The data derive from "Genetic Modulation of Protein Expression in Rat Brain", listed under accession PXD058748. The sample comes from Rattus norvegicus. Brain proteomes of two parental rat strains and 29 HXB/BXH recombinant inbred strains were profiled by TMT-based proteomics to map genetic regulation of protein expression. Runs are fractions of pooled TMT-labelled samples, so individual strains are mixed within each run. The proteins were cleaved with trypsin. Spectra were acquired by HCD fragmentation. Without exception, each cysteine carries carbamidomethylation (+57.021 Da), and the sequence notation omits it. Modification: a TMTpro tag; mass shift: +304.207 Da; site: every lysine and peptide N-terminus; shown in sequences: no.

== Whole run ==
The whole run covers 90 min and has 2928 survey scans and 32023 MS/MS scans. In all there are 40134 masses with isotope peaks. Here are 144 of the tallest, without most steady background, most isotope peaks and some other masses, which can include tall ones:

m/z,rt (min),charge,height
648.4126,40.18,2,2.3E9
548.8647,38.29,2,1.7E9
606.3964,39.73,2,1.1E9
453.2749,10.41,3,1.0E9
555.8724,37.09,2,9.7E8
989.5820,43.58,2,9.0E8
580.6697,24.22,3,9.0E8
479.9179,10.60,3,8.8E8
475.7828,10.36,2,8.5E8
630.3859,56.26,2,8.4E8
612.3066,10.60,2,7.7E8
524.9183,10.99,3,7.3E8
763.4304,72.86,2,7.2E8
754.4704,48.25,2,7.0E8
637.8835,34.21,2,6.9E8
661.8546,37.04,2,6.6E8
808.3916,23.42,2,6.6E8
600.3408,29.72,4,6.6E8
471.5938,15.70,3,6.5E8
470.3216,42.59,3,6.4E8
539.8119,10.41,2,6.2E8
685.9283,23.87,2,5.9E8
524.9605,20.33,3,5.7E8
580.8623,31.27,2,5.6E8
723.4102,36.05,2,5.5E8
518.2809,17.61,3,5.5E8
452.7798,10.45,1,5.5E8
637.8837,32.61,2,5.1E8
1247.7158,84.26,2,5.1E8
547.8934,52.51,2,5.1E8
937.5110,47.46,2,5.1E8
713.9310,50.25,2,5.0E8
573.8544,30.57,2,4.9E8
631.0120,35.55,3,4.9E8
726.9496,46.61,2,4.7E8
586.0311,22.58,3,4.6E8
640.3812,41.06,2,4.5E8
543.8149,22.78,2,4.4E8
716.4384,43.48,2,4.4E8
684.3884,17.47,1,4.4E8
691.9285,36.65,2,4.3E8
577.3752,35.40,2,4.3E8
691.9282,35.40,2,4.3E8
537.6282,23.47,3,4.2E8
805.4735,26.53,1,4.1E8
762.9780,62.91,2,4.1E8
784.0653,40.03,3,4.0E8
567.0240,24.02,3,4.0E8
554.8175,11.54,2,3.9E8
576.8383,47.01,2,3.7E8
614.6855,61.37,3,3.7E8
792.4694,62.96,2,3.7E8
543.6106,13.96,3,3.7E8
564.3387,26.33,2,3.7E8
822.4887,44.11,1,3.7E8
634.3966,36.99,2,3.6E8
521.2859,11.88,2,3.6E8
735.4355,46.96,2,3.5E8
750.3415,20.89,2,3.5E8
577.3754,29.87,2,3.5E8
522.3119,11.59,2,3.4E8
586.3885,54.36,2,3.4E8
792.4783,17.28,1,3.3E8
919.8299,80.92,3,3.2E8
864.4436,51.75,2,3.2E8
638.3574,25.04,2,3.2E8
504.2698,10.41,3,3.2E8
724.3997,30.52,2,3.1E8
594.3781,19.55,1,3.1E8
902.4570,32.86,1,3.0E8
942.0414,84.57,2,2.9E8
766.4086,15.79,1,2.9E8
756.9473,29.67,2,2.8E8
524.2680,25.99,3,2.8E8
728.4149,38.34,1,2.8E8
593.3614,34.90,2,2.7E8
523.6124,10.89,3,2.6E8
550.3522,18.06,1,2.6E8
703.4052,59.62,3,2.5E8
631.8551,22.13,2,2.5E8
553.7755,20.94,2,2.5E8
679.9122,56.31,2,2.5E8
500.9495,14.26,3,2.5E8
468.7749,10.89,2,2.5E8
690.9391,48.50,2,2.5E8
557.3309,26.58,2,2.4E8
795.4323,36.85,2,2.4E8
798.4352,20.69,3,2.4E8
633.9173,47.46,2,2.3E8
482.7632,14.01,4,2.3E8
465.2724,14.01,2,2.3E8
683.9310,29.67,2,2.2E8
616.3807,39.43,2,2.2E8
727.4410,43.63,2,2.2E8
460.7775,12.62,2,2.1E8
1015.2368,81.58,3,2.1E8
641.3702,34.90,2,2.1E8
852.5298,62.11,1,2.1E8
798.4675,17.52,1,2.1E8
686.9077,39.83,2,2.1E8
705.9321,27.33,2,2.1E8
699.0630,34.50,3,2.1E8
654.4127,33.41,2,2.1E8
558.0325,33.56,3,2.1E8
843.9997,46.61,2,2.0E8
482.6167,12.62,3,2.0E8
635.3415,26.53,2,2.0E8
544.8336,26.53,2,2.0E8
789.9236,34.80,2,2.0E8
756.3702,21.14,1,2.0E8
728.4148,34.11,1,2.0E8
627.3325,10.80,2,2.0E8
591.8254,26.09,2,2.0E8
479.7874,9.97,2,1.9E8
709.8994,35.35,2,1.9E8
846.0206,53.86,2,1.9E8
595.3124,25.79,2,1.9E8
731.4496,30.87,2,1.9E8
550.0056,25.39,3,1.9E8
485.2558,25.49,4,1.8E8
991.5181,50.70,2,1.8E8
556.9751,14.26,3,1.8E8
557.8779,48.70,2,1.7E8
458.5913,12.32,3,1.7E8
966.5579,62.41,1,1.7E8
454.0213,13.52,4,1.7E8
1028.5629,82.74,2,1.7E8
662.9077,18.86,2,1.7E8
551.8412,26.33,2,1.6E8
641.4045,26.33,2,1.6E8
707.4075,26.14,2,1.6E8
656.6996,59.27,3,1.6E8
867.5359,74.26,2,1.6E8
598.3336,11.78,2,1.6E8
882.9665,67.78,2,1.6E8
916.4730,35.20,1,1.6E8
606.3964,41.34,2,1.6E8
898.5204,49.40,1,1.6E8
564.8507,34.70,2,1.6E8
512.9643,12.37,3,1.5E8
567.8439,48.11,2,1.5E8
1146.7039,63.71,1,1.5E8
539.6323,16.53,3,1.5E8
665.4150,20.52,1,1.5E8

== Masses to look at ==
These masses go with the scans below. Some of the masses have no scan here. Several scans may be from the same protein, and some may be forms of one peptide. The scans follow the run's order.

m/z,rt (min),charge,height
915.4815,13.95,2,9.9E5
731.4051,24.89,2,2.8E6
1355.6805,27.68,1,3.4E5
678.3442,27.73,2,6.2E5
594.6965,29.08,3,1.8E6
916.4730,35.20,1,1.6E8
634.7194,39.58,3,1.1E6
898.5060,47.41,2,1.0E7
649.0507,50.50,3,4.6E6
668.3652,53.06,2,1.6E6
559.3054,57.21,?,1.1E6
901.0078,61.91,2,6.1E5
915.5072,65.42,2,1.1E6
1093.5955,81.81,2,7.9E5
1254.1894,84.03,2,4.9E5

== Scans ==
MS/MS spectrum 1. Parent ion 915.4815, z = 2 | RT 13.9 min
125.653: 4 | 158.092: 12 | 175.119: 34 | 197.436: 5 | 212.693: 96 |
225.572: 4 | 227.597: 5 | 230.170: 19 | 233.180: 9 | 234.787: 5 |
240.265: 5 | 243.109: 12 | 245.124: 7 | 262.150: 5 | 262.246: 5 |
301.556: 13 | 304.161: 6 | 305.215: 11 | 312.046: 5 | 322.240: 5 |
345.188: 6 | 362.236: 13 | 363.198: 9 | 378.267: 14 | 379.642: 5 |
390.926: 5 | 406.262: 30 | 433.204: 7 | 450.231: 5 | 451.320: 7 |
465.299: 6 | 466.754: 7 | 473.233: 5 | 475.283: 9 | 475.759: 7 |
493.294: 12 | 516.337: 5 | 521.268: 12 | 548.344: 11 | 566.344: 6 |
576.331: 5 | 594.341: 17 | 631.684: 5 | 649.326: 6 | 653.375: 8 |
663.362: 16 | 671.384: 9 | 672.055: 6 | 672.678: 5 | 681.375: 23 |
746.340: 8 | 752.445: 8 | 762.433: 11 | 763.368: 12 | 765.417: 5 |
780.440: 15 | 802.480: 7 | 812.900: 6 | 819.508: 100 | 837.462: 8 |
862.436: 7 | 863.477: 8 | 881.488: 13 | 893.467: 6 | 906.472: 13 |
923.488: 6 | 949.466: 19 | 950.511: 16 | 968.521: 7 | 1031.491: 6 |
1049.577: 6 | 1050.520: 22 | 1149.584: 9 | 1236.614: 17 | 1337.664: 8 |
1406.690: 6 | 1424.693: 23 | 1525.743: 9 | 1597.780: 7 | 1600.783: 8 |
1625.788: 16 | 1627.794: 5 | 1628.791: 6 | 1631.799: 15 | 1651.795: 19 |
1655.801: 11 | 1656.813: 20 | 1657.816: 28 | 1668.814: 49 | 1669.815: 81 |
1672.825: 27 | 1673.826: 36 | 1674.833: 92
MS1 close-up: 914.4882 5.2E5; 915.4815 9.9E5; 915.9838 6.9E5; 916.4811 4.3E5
Peptide: TSTSVTSVNQASTSR - high
Interpreted peaks: y1 at 175.119; y2 at 262.150; y3 at 363.198; y4 at 450.231; y5 at 521.268; y6 at 649.326; y7 at 763.368; y8 at 862.436; y9 at 949.466; y10 at 1050.520; y11 at 1149.584; y12 at 1236.614; y13 at 1337.664; y14 at 1424.693; b1 at 406.262; b2 at 493.294; b3 at 594.341; b4 at 681.375; b5 at 780.440; b6 at 881.488; b7 at 968.521; y1-NH3 at 158.092; y2-NH3 at 245.124; y3-H2O at 345.188; y4-NH3 at 433.204; y7-NH3 at 746.340; y14-H2O at 1406.690; b2-H2O at 475.283; b3-H2O at 576.331; b4-H2O at 663.362; b5-H2O at 762.433; b6-H2O at 863.477; b7-H2O at 950.511; b8-H2O at 1049.577; a1 at 378.267; a2 at 465.299; a3 at 566.344; a4 at 653.375; a5 at 752.445; p-H2O 2+ at 906.472; cleaved tag at 305.215

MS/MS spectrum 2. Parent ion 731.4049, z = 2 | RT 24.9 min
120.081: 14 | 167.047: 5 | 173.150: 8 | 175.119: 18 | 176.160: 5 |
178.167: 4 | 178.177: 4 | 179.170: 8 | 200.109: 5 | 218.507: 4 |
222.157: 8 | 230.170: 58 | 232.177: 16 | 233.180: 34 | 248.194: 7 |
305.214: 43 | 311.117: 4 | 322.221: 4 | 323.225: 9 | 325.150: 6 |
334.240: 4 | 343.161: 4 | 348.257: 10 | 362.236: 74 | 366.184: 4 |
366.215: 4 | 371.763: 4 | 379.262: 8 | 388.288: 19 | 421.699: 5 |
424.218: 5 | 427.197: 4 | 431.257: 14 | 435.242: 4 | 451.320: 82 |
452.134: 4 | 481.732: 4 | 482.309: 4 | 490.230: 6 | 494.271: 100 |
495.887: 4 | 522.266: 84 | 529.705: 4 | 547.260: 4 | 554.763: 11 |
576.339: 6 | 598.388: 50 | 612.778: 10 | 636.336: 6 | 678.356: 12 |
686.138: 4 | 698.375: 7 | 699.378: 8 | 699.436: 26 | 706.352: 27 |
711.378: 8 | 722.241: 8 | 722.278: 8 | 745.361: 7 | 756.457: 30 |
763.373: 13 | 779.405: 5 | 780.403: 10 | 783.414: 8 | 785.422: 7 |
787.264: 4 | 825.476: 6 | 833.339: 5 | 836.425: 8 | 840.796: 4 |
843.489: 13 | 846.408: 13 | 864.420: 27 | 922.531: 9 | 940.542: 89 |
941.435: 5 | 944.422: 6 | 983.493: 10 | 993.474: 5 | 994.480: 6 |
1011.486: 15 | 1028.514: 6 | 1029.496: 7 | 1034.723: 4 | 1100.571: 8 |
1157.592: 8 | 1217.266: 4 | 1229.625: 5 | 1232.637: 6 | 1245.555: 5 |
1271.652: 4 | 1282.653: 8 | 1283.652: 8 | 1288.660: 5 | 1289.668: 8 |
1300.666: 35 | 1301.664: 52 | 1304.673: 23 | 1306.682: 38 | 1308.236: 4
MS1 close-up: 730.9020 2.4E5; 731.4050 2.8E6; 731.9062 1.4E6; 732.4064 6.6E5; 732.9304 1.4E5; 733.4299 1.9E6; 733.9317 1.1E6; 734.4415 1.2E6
Peptide: GCPSGTFK - high
Interpreted peaks: y1 at 451.320; y2 at 598.388; y3 at 699.436; y4 at 756.457; y5 at 843.489; y6 at 940.542; y7 at 1100.571; b1 at 362.236; b2 at 522.266; b4 at 706.352; b5 at 763.373; b6 at 864.420; b7 at 1011.486; y5-H2O at 825.476; y6-H2O at 922.531; b5-H2O at 745.361; b6-H2O at 846.408; b7-H2O at 993.474; a1 at 334.240; a2 at 494.271; a4 at 678.356; a6 at 836.425; a7 at 983.493; internal PSGT at 343.161; internal PSGTF at 490.230; imm. F at 120.081; cleaved tag at 305.214; b7-H2O M+1 at 994.480

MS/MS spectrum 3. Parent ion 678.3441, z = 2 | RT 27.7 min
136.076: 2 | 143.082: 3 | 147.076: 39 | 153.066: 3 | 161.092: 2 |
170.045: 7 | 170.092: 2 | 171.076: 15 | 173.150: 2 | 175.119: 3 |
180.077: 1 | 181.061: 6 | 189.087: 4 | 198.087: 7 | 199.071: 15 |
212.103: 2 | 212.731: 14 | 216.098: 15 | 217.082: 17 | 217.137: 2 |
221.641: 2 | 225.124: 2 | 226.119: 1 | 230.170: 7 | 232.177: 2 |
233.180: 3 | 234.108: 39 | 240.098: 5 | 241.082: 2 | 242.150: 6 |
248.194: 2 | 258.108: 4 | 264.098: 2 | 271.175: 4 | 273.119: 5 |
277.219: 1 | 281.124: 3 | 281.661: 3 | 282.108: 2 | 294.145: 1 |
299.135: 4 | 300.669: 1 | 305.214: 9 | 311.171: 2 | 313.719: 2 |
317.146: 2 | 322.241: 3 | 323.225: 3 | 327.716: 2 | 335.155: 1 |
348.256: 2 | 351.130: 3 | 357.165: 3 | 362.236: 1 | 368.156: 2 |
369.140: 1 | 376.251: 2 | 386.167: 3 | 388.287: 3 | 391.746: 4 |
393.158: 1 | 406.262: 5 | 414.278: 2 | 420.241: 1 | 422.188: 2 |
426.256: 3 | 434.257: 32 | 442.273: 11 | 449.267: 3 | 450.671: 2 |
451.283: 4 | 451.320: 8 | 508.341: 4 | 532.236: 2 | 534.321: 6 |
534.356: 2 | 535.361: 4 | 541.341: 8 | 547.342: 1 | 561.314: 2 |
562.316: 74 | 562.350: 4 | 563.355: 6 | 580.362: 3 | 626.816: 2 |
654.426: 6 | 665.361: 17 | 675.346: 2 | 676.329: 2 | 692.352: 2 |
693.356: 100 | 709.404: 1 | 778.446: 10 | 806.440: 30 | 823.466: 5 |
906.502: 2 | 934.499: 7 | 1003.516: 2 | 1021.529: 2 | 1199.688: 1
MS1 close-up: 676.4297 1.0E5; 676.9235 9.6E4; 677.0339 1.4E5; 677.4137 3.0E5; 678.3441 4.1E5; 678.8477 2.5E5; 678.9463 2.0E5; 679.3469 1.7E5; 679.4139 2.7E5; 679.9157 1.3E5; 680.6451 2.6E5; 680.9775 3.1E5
Peptide: EQMLQSTSQ - high
Interpreted peaks: y1 at 147.076; y2 at 234.108; y3 at 335.155; y4 at 422.188; b1 at 434.257; b2 at 562.316; b3 at 693.356; b4 at 806.440; b5 at 934.499; b6 at 1021.529; y2-H2O at 216.098; y2-NH3 at 217.082; y3-H2O at 317.146; y5-H2O at 532.236; b3-H2O at 675.346; b3-NH3 at 676.329; b6-H2O at 1003.516; a1 at 406.262; a2 at 534.321; a3 at 665.361; a4 at 778.446; a5 at 906.502; internal ST-CO at 161.092; internal ST-H2O at 171.076; internal ST at 189.087; internal LQ at 242.150; cleaved tag at 305.214

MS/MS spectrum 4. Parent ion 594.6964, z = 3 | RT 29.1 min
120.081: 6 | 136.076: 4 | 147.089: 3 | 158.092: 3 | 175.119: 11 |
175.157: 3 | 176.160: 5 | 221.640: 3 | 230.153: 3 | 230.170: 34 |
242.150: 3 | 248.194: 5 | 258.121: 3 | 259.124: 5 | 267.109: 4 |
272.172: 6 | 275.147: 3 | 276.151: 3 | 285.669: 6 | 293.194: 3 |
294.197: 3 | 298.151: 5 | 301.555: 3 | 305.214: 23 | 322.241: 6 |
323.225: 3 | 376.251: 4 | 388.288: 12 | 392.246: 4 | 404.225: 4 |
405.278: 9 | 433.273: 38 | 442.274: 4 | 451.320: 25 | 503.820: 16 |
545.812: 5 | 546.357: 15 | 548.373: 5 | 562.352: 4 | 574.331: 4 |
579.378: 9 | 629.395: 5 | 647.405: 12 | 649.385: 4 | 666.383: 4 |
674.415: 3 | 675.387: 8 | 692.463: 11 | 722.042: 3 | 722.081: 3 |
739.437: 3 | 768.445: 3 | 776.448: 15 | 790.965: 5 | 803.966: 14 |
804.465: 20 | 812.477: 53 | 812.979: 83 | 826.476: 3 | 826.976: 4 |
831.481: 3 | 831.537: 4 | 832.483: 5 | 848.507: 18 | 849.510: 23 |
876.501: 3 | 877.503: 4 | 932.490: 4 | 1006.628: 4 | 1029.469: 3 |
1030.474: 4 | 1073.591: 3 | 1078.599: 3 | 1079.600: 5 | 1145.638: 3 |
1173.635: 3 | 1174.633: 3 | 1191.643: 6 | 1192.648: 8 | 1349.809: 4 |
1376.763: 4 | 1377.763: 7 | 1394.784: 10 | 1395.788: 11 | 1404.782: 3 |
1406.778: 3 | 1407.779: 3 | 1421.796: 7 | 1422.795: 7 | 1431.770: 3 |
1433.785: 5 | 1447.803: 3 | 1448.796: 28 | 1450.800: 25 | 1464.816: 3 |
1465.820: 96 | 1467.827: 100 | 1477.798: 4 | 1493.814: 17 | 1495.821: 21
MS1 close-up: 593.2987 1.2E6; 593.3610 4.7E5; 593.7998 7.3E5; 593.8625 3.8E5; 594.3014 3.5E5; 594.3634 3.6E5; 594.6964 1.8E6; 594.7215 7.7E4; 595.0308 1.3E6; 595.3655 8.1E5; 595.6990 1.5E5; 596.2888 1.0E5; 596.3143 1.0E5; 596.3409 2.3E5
Peptide: QLTEGTRLQK - high
Interpreted peaks: y1 at 451.320; y2 at 579.378; y3 at 692.463; y6 at 1006.628; y6 2+ at 503.820; y9 at 1349.809; b1 at 433.273; b2 at 546.357; b3 at 647.405; b4 at 776.448; b7 2+ at 545.812; b9 2+ at 666.383; y2-NH3 at 562.352; y4-NH3 at 831.537; b3-H2O at 629.395; b7-NH3 at 1073.591; a1 at 405.278; cleaved tag at 305.214

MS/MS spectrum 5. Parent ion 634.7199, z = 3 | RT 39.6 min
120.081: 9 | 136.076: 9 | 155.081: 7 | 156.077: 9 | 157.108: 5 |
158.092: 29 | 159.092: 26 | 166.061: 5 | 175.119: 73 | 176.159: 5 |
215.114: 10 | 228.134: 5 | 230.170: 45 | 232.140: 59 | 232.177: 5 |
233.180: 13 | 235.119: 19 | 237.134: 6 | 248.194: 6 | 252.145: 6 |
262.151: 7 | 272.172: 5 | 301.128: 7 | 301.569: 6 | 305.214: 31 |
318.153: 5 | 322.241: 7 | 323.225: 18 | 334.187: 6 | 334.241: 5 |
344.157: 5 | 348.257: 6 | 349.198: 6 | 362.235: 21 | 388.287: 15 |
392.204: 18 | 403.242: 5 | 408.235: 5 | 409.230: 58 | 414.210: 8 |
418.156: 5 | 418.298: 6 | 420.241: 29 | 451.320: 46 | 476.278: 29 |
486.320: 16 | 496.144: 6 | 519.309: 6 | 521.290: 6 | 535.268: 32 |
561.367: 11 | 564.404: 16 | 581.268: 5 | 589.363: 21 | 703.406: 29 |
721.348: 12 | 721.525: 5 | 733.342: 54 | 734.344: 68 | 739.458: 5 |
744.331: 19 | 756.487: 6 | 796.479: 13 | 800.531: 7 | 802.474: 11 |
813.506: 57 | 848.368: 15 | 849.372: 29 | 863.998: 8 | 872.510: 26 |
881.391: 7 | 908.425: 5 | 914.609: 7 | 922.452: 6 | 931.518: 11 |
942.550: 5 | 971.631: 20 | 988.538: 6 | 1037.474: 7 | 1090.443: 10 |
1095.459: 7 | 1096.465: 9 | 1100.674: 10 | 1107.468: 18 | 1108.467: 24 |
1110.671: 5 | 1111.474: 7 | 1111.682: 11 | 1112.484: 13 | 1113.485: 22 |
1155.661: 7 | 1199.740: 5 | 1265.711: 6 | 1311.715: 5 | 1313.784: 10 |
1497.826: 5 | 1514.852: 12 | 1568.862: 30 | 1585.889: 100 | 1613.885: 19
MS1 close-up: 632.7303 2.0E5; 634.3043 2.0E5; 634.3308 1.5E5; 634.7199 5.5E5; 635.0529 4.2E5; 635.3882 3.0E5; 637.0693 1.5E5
Peptide: GNINVEGPPRIK - high
Interpreted peaks: y1 at 451.320; y2 at 564.404; y5 at 914.609; y6 at 971.631; y6 2+ at 486.320; y7 at 1100.674; y8 at 1199.740; y9 at 1313.784; b1 at 362.235; b2 at 476.278; b3 at 589.363; b4 at 703.406; b5 at 802.474; b6 at 931.518; b7 at 988.538; y4-NH3 at 800.531; a1 at 334.241; a3 at 561.367; cleaved tag at 305.214

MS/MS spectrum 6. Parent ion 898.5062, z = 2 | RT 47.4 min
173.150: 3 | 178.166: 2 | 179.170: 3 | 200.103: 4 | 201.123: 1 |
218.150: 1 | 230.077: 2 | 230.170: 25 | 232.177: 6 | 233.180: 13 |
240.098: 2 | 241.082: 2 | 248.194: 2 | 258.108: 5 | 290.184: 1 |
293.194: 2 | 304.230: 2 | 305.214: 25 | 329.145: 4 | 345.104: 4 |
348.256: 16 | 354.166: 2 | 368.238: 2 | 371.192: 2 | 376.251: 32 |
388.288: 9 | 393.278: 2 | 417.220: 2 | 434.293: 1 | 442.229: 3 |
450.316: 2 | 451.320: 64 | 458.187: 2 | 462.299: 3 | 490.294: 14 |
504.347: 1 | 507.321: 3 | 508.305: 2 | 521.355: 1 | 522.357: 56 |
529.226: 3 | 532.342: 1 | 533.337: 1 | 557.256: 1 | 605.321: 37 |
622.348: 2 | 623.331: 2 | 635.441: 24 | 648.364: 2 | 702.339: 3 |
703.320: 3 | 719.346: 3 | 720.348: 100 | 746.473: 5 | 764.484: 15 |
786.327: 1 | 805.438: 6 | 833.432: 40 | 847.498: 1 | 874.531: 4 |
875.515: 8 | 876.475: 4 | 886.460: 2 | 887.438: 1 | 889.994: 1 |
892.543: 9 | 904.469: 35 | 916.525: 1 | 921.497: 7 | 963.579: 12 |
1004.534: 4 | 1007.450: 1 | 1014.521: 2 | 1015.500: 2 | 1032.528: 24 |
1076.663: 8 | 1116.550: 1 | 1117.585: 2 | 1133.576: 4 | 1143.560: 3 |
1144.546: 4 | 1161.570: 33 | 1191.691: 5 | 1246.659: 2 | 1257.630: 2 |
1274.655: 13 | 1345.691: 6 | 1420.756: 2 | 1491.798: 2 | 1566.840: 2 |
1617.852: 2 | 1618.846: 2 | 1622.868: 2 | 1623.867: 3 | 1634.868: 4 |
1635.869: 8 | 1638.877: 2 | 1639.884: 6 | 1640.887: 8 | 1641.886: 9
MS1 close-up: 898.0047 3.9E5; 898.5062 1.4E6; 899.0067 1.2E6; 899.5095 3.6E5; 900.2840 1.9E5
Peptide: ANDDLAQEIAK - high
Interpreted peaks: y1 at 451.320; y2 at 522.357; y3 at 635.441; y4 at 764.484; y5 at 892.543; y6 at 963.579; y7 at 1076.663; y8 at 1191.691; y10 at 1420.756; b1 at 376.251; b2 at 490.294; b3 at 605.321; b4 at 720.348; b5 at 833.432; b6 at 904.469; b7 at 1032.528; b8 at 1161.570; b9 at 1274.655; b10 at 1345.691; y1-NH3 at 434.293; y2-H2O at 504.347; y4-H2O at 746.473; y5-H2O at 874.531; y5-NH3 at 875.515; b4-H2O at 702.339; b4-NH3 at 703.320; b6-H2O at 886.460; b6-NH3 at 887.438; b7-H2O at 1014.521; b7-NH3 at 1015.500; b8-H2O at 1143.560; b8-NH3 at 1144.546; b9-NH3 at 1257.630; a1 at 348.256; a2 at 462.299; a5 at 805.438; a6 at 876.475; a7 at 1004.534; a8 at 1133.576; a9 at 1246.659; p-NH3 2+ at 889.994; internal AQ at 200.103; internal ND at 230.077; internal QE-H2O at 240.098; internal QE at 258.108; internal AQE at 329.145; internal NDD at 345.104; internal QEI at 371.192; internal LAQE at 442.229; internal NDDL at 458.187; cleaved tag at 305.214

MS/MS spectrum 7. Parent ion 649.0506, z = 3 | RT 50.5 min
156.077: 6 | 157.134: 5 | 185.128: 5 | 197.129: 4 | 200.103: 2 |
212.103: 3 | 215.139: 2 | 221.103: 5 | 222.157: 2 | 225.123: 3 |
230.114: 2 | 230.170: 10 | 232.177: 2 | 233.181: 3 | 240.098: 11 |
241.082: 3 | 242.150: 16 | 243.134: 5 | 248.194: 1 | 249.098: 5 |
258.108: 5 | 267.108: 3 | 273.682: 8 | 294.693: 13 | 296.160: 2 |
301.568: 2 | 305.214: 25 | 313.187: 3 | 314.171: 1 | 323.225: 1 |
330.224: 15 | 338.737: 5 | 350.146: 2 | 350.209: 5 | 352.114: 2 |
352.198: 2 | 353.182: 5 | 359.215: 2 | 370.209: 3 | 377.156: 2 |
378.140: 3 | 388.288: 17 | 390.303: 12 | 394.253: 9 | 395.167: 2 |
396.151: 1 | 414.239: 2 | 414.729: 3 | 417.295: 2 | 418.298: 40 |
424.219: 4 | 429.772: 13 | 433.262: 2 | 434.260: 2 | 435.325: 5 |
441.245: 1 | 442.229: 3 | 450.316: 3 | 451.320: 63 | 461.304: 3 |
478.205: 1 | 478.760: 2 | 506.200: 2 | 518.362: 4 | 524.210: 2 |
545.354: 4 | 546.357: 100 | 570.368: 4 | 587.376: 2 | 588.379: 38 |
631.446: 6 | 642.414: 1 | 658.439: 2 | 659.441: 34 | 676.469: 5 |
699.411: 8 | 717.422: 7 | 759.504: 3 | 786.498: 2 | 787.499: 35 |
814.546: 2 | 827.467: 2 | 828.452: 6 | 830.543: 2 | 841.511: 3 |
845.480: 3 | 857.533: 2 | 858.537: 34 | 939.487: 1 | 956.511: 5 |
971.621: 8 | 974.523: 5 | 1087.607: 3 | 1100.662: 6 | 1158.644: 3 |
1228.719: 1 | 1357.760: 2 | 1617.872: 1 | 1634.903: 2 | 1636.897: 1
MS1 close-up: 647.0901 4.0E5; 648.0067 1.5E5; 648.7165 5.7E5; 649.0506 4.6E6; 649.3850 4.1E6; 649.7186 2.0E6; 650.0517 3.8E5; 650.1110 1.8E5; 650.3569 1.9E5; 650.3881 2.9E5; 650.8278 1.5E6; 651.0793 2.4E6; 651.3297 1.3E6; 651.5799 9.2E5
Peptide: LQLQALEQEHK - high
Interpreted peaks: y1 at 451.320; y2 at 588.379; y2 2+ at 294.693; y3 at 717.422; y3 2+ at 359.215; y4 at 845.480; y5 at 974.523; y6 at 1087.607; y7 at 1158.644; b1 at 418.298; b2 at 546.357; b3 at 659.441; b4 at 787.499; b5 at 858.537; b6 at 971.621; b7 at 1100.662; b8 at 1228.719; b9 at 1357.760; y2-H2O at 570.368; y3-H2O at 699.411; y3-H2O 2+ at 350.209; y4-H2O at 827.467; y4-NH3 at 828.452; y4-H2O 2+ at 414.239; y4-NH3 2+ at 414.729; y5-H2O at 956.511; y5-H2O 2+ at 478.760; b3-NH3 at 642.414; b5-NH3 at 841.511; a1 at 390.303; a2 at 518.362; a3 at 631.446; a4 at 759.504; a5 at 830.543; internal AL-CO at 157.134; internal AL at 185.128; internal QA at 200.103; internal LE-CO at 215.139; internal LE-H2O at 225.123; internal EQ-CO at 230.114; internal EQ-H2O at 240.098; internal QL at 242.150; internal LE at 243.134; internal EH-H2O at 249.098; internal EQ at 258.108; internal EH at 267.108; internal ALE-H2O at 296.160; internal LQA at 313.187; internal ALE at 314.171; internal QLQ at 370.209; internal QEH-H2O at 377.156; internal QEH at 395.167; internal QLQA at 441.245; internal QALE at 442.229; internal EQEH at 524.210; cleaved tag at 305.214

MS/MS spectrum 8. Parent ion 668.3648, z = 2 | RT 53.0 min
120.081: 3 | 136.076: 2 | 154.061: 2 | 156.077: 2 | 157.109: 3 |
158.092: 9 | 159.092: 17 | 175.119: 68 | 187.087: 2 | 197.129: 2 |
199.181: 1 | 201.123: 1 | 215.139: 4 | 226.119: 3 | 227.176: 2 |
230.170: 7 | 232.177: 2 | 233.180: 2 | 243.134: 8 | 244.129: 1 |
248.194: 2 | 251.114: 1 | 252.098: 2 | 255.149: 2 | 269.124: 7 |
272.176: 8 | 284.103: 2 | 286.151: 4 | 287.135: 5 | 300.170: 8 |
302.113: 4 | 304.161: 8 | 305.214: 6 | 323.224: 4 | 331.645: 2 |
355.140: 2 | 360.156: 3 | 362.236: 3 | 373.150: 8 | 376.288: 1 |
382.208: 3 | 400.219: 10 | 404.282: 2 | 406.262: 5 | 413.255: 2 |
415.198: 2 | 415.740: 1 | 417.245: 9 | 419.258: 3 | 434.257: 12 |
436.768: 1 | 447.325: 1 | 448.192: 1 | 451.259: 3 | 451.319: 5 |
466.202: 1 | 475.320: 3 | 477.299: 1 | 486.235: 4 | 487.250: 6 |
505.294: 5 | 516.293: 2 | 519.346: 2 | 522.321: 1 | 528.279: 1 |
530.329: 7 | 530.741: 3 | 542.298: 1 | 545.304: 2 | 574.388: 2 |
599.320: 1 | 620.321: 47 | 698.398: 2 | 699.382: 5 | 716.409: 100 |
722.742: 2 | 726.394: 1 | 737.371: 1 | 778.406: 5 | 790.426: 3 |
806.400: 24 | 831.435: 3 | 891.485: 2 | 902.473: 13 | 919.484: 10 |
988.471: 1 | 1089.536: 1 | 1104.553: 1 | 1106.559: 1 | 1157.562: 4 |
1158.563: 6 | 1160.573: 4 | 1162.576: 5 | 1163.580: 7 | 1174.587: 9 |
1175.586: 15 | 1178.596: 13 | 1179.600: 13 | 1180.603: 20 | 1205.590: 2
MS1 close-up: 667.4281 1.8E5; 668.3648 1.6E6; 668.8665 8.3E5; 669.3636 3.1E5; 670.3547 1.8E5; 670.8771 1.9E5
Peptide: EADWILER - high
Interpreted peaks: y1 at 175.119; y2 at 304.161; y3 at 417.245; y4 at 530.329; y5 at 716.409; y6 at 831.435; y7 at 902.473; b1 at 434.257; b2 at 505.294; b3 at 620.321; b4 at 806.400; b5 at 919.484; y1-H2O at 157.109; y1-NH3 at 158.092; y2-H2O at 286.151; y2-NH3 at 287.135; y3-NH3 at 400.219; y5-H2O at 698.398; y5-NH3 at 699.382; a1 at 406.262; a2 at 477.299; a4 at 778.406; a5 at 891.485; internal IL-CO at 199.181; internal LE-CO at 215.139; internal IL at 227.176; internal LE at 243.134; internal WI-CO at 272.176; internal WI at 300.170; internal DW at 302.113; internal ADW at 373.150; internal WIL at 413.255; internal DWI at 415.198; internal ADWI at 486.235; internal DWIL at 528.279; internal WILE at 542.298; imm. W at 159.092; cleaved tag at 305.214

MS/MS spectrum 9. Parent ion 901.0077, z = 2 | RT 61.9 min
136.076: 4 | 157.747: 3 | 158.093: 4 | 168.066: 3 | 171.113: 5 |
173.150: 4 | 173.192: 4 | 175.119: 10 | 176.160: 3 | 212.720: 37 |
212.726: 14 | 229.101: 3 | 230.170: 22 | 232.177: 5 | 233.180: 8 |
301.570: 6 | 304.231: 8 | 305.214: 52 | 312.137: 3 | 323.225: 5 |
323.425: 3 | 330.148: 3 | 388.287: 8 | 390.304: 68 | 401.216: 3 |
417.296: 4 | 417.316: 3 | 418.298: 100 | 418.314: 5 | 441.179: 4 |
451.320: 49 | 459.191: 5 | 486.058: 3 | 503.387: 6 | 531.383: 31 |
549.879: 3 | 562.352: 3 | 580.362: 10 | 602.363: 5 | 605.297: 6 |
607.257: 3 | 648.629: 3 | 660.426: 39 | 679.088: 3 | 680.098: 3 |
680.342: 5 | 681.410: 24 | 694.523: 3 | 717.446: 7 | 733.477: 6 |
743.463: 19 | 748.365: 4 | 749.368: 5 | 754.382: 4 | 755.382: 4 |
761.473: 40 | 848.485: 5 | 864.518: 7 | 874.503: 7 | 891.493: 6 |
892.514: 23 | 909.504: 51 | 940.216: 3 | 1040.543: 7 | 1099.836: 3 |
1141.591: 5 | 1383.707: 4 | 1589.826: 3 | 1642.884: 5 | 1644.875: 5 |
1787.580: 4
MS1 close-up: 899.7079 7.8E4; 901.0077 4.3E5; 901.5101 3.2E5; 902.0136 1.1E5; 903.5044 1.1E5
Peptide: IIETMPMTEK - high
Interpreted peaks: y1 at 451.320; y2 at 580.362; y3 at 681.410; y5 at 909.504; y6 at 1040.543; y7 at 1141.591; y9 at 1383.707; b1 at 418.298; b2 at 531.383; b3 at 660.426; b4 at 761.473; b5 at 892.514; y2-H2O at 562.352; y5-H2O at 891.493; b4-H2O at 743.463; b5-H2O at 874.503; a1 at 390.304; a2 at 503.387; a4 at 733.477; a5 at 864.518; internal MP at 229.101; internal TMP-H2O at 312.137; internal TMP at 330.148; internal ETMP at 459.191; cleaved tag at 305.214

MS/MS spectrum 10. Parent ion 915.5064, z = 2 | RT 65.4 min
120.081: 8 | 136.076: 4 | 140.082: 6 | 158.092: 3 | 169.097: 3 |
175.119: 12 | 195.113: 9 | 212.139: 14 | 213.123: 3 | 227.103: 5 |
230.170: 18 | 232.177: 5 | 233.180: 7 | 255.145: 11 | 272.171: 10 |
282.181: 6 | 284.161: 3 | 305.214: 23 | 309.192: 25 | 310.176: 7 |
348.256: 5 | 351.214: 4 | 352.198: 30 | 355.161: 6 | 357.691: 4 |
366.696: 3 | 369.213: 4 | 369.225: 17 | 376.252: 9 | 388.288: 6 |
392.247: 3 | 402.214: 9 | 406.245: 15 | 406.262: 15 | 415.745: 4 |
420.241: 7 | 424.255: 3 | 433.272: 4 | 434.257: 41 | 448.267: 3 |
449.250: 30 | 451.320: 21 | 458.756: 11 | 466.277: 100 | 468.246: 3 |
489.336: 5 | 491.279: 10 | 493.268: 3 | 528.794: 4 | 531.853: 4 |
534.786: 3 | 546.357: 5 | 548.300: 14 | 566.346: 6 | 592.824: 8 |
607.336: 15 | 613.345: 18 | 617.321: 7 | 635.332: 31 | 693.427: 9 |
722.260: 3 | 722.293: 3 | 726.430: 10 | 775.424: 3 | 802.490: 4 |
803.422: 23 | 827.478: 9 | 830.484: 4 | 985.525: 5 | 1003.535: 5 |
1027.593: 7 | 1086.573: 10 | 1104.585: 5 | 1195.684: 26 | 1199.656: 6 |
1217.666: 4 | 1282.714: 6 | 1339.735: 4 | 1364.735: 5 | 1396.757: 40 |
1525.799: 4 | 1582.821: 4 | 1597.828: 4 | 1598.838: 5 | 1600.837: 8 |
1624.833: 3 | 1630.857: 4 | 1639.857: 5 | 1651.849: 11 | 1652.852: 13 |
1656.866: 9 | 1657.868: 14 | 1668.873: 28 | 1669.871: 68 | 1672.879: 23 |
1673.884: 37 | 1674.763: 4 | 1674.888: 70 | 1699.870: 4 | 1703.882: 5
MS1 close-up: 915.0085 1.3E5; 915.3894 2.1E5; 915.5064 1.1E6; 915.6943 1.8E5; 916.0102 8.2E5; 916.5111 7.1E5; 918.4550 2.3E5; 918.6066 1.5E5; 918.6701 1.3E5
Peptide: EGGSPALSTLFPPPR - high
Interpreted peaks: y1 at 175.119; y2 at 272.171; y3 at 369.225; y4 at 466.277; y5 at 613.345; y6 at 726.430; y7 at 827.478; y9 at 1027.593; y11 at 1195.684; y12 at 1282.714; y13 at 1339.735; y14 at 1396.757; b1 at 434.257; b2 at 491.279; b3 at 548.300; b4 at 635.332; b6 at 803.422; b8 at 1003.535; b9 at 1104.585; b10 at 1217.666; b11 at 1364.735; y1-NH3 at 158.092; y2-NH3 at 255.145; y3-H2O at 351.214; y3-NH3 at 352.198; y4-H2O at 448.267; y4-NH3 at 449.250; b4-H2O at 617.321; b8-H2O at 985.525; b9-H2O at 1086.573; b10-H2O at 1199.656; a1 at 406.262; a4 at 607.336; a6 at 775.424; internal PA at 169.097; internal PP at 195.113; internal PAL at 282.181; internal SPAL at 369.213; imm. F at 120.081; cleaved tag at 305.214

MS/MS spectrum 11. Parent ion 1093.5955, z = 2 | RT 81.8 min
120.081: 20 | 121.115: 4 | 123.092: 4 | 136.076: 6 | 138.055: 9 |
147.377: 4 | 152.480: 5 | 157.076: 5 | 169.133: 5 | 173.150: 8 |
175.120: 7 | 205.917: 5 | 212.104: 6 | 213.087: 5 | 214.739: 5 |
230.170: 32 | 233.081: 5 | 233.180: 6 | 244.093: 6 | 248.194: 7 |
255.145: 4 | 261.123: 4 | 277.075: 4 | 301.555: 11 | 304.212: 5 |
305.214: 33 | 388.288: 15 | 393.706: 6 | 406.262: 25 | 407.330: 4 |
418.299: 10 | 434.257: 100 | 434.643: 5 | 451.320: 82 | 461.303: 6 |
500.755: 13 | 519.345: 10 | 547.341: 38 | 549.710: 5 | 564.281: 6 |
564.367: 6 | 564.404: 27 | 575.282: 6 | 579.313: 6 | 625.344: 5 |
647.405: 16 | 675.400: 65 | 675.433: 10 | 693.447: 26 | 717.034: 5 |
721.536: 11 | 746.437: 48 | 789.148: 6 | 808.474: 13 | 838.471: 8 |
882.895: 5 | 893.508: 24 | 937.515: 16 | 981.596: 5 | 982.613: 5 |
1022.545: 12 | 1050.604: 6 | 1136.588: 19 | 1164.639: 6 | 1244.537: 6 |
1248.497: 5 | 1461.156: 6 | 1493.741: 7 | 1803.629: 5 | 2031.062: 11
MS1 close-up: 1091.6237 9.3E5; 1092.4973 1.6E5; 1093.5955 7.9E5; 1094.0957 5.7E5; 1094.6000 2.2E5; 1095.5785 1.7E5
Peptide: ELQAFENIEDEIK - high
Interpreted peaks: y1 at 451.320; y2 at 564.404; y3 at 693.447; y4 at 808.474; y5 at 937.515; y6 at 1050.604; y7 at 1164.639; b1 at 434.257; b2 at 547.341; b3 at 675.400; b4 at 746.437; b5 at 893.508; b6 at 1022.545; b7 at 1136.588; b10 at 1493.741; y3-H2O at 675.433; a1 at 406.262; a2 at 519.345; a3 at 647.405; internal EN at 244.093; imm. F at 120.081; cleaved tag at 305.214

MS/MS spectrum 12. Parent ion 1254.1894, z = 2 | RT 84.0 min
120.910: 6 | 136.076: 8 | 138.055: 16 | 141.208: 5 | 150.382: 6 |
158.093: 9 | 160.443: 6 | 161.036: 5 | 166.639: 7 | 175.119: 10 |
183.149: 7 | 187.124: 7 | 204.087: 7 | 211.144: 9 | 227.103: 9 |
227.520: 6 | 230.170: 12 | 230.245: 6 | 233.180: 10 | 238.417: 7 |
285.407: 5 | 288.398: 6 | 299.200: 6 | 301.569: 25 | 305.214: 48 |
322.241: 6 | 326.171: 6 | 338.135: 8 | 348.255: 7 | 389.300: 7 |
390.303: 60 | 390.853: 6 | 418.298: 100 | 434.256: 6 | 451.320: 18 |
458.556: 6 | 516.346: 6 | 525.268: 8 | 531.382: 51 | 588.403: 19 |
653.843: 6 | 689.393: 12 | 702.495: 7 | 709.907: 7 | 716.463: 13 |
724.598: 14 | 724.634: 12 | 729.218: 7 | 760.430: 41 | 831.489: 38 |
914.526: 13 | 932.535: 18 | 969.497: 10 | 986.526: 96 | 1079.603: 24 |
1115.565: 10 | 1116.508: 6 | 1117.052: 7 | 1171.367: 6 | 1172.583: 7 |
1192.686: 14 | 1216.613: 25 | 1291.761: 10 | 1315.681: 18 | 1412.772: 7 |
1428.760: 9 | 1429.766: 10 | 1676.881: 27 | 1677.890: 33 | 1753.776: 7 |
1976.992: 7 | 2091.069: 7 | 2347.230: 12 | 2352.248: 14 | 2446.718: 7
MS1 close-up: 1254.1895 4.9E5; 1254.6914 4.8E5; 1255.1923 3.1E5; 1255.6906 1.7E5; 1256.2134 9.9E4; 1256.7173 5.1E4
Peptide: LLGQDTFLVTEPEAGGLLSSR - high
Interpreted peaks: y1 at 175.119; y7 at 689.393; y8 at 760.430; y10 at 986.526; y11 at 1115.565; y12 at 1216.613; y13 at 1315.681; y14 at 1428.760; y16 at 1676.881; y19 at 1976.992; b1 at 418.298; b2 at 531.382; b3 at 588.403; b4 at 716.463; b5 at 831.489; b6 at 932.535; b7 at 1079.603; b8 at 1192.686; b9 at 1291.761; y1-NH3 at 158.093; y10-NH3 at 969.497; b6-H2O at 914.526; a1 at 390.303; internal EP at 227.103; internal PEAGGL at 525.268; cleaved tag at 305.214; y14 M+1 at 1429.766; y16 M+1 at 1677.890

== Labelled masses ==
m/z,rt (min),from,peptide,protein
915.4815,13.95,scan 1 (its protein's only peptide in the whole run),TSTSVTSVNQASTSR,Gabbr2 (rests on one peptide)
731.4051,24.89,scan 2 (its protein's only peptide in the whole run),GCPSGTFK,Ephb2 (rests on one peptide)
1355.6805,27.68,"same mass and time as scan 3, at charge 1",EQMLQSTSQ,Agk
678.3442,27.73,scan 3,EQMLQSTSQ,Agk
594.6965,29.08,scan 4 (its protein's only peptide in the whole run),QLTEGTRLQK,Bin1 (rests on one peptide)
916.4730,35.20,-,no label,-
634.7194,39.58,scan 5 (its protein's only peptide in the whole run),GNINVEGPPRIK,Bsg (rests on one peptide)
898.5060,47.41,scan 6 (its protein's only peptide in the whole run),ANDDLAQEIAK,Poglut1 (rests on one peptide)
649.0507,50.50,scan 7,LQLQALEQEHK,Cttnbp2
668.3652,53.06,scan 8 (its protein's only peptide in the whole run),EADWILER,Alkbh3 (rests on one peptide)
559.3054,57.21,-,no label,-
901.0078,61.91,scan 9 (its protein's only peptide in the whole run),IIETMPMTEK,Acbd5 (rests on one peptide)
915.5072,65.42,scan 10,EGGSPALSTLFPPPR,Slc12a9
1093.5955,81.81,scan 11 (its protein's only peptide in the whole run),ELQAFENIEDEIK,Casq1 (rests on one peptide)
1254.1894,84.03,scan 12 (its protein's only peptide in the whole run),LLGQDTFLVTEPEAGGLLSSR,Arhgef25 (rests on one peptide)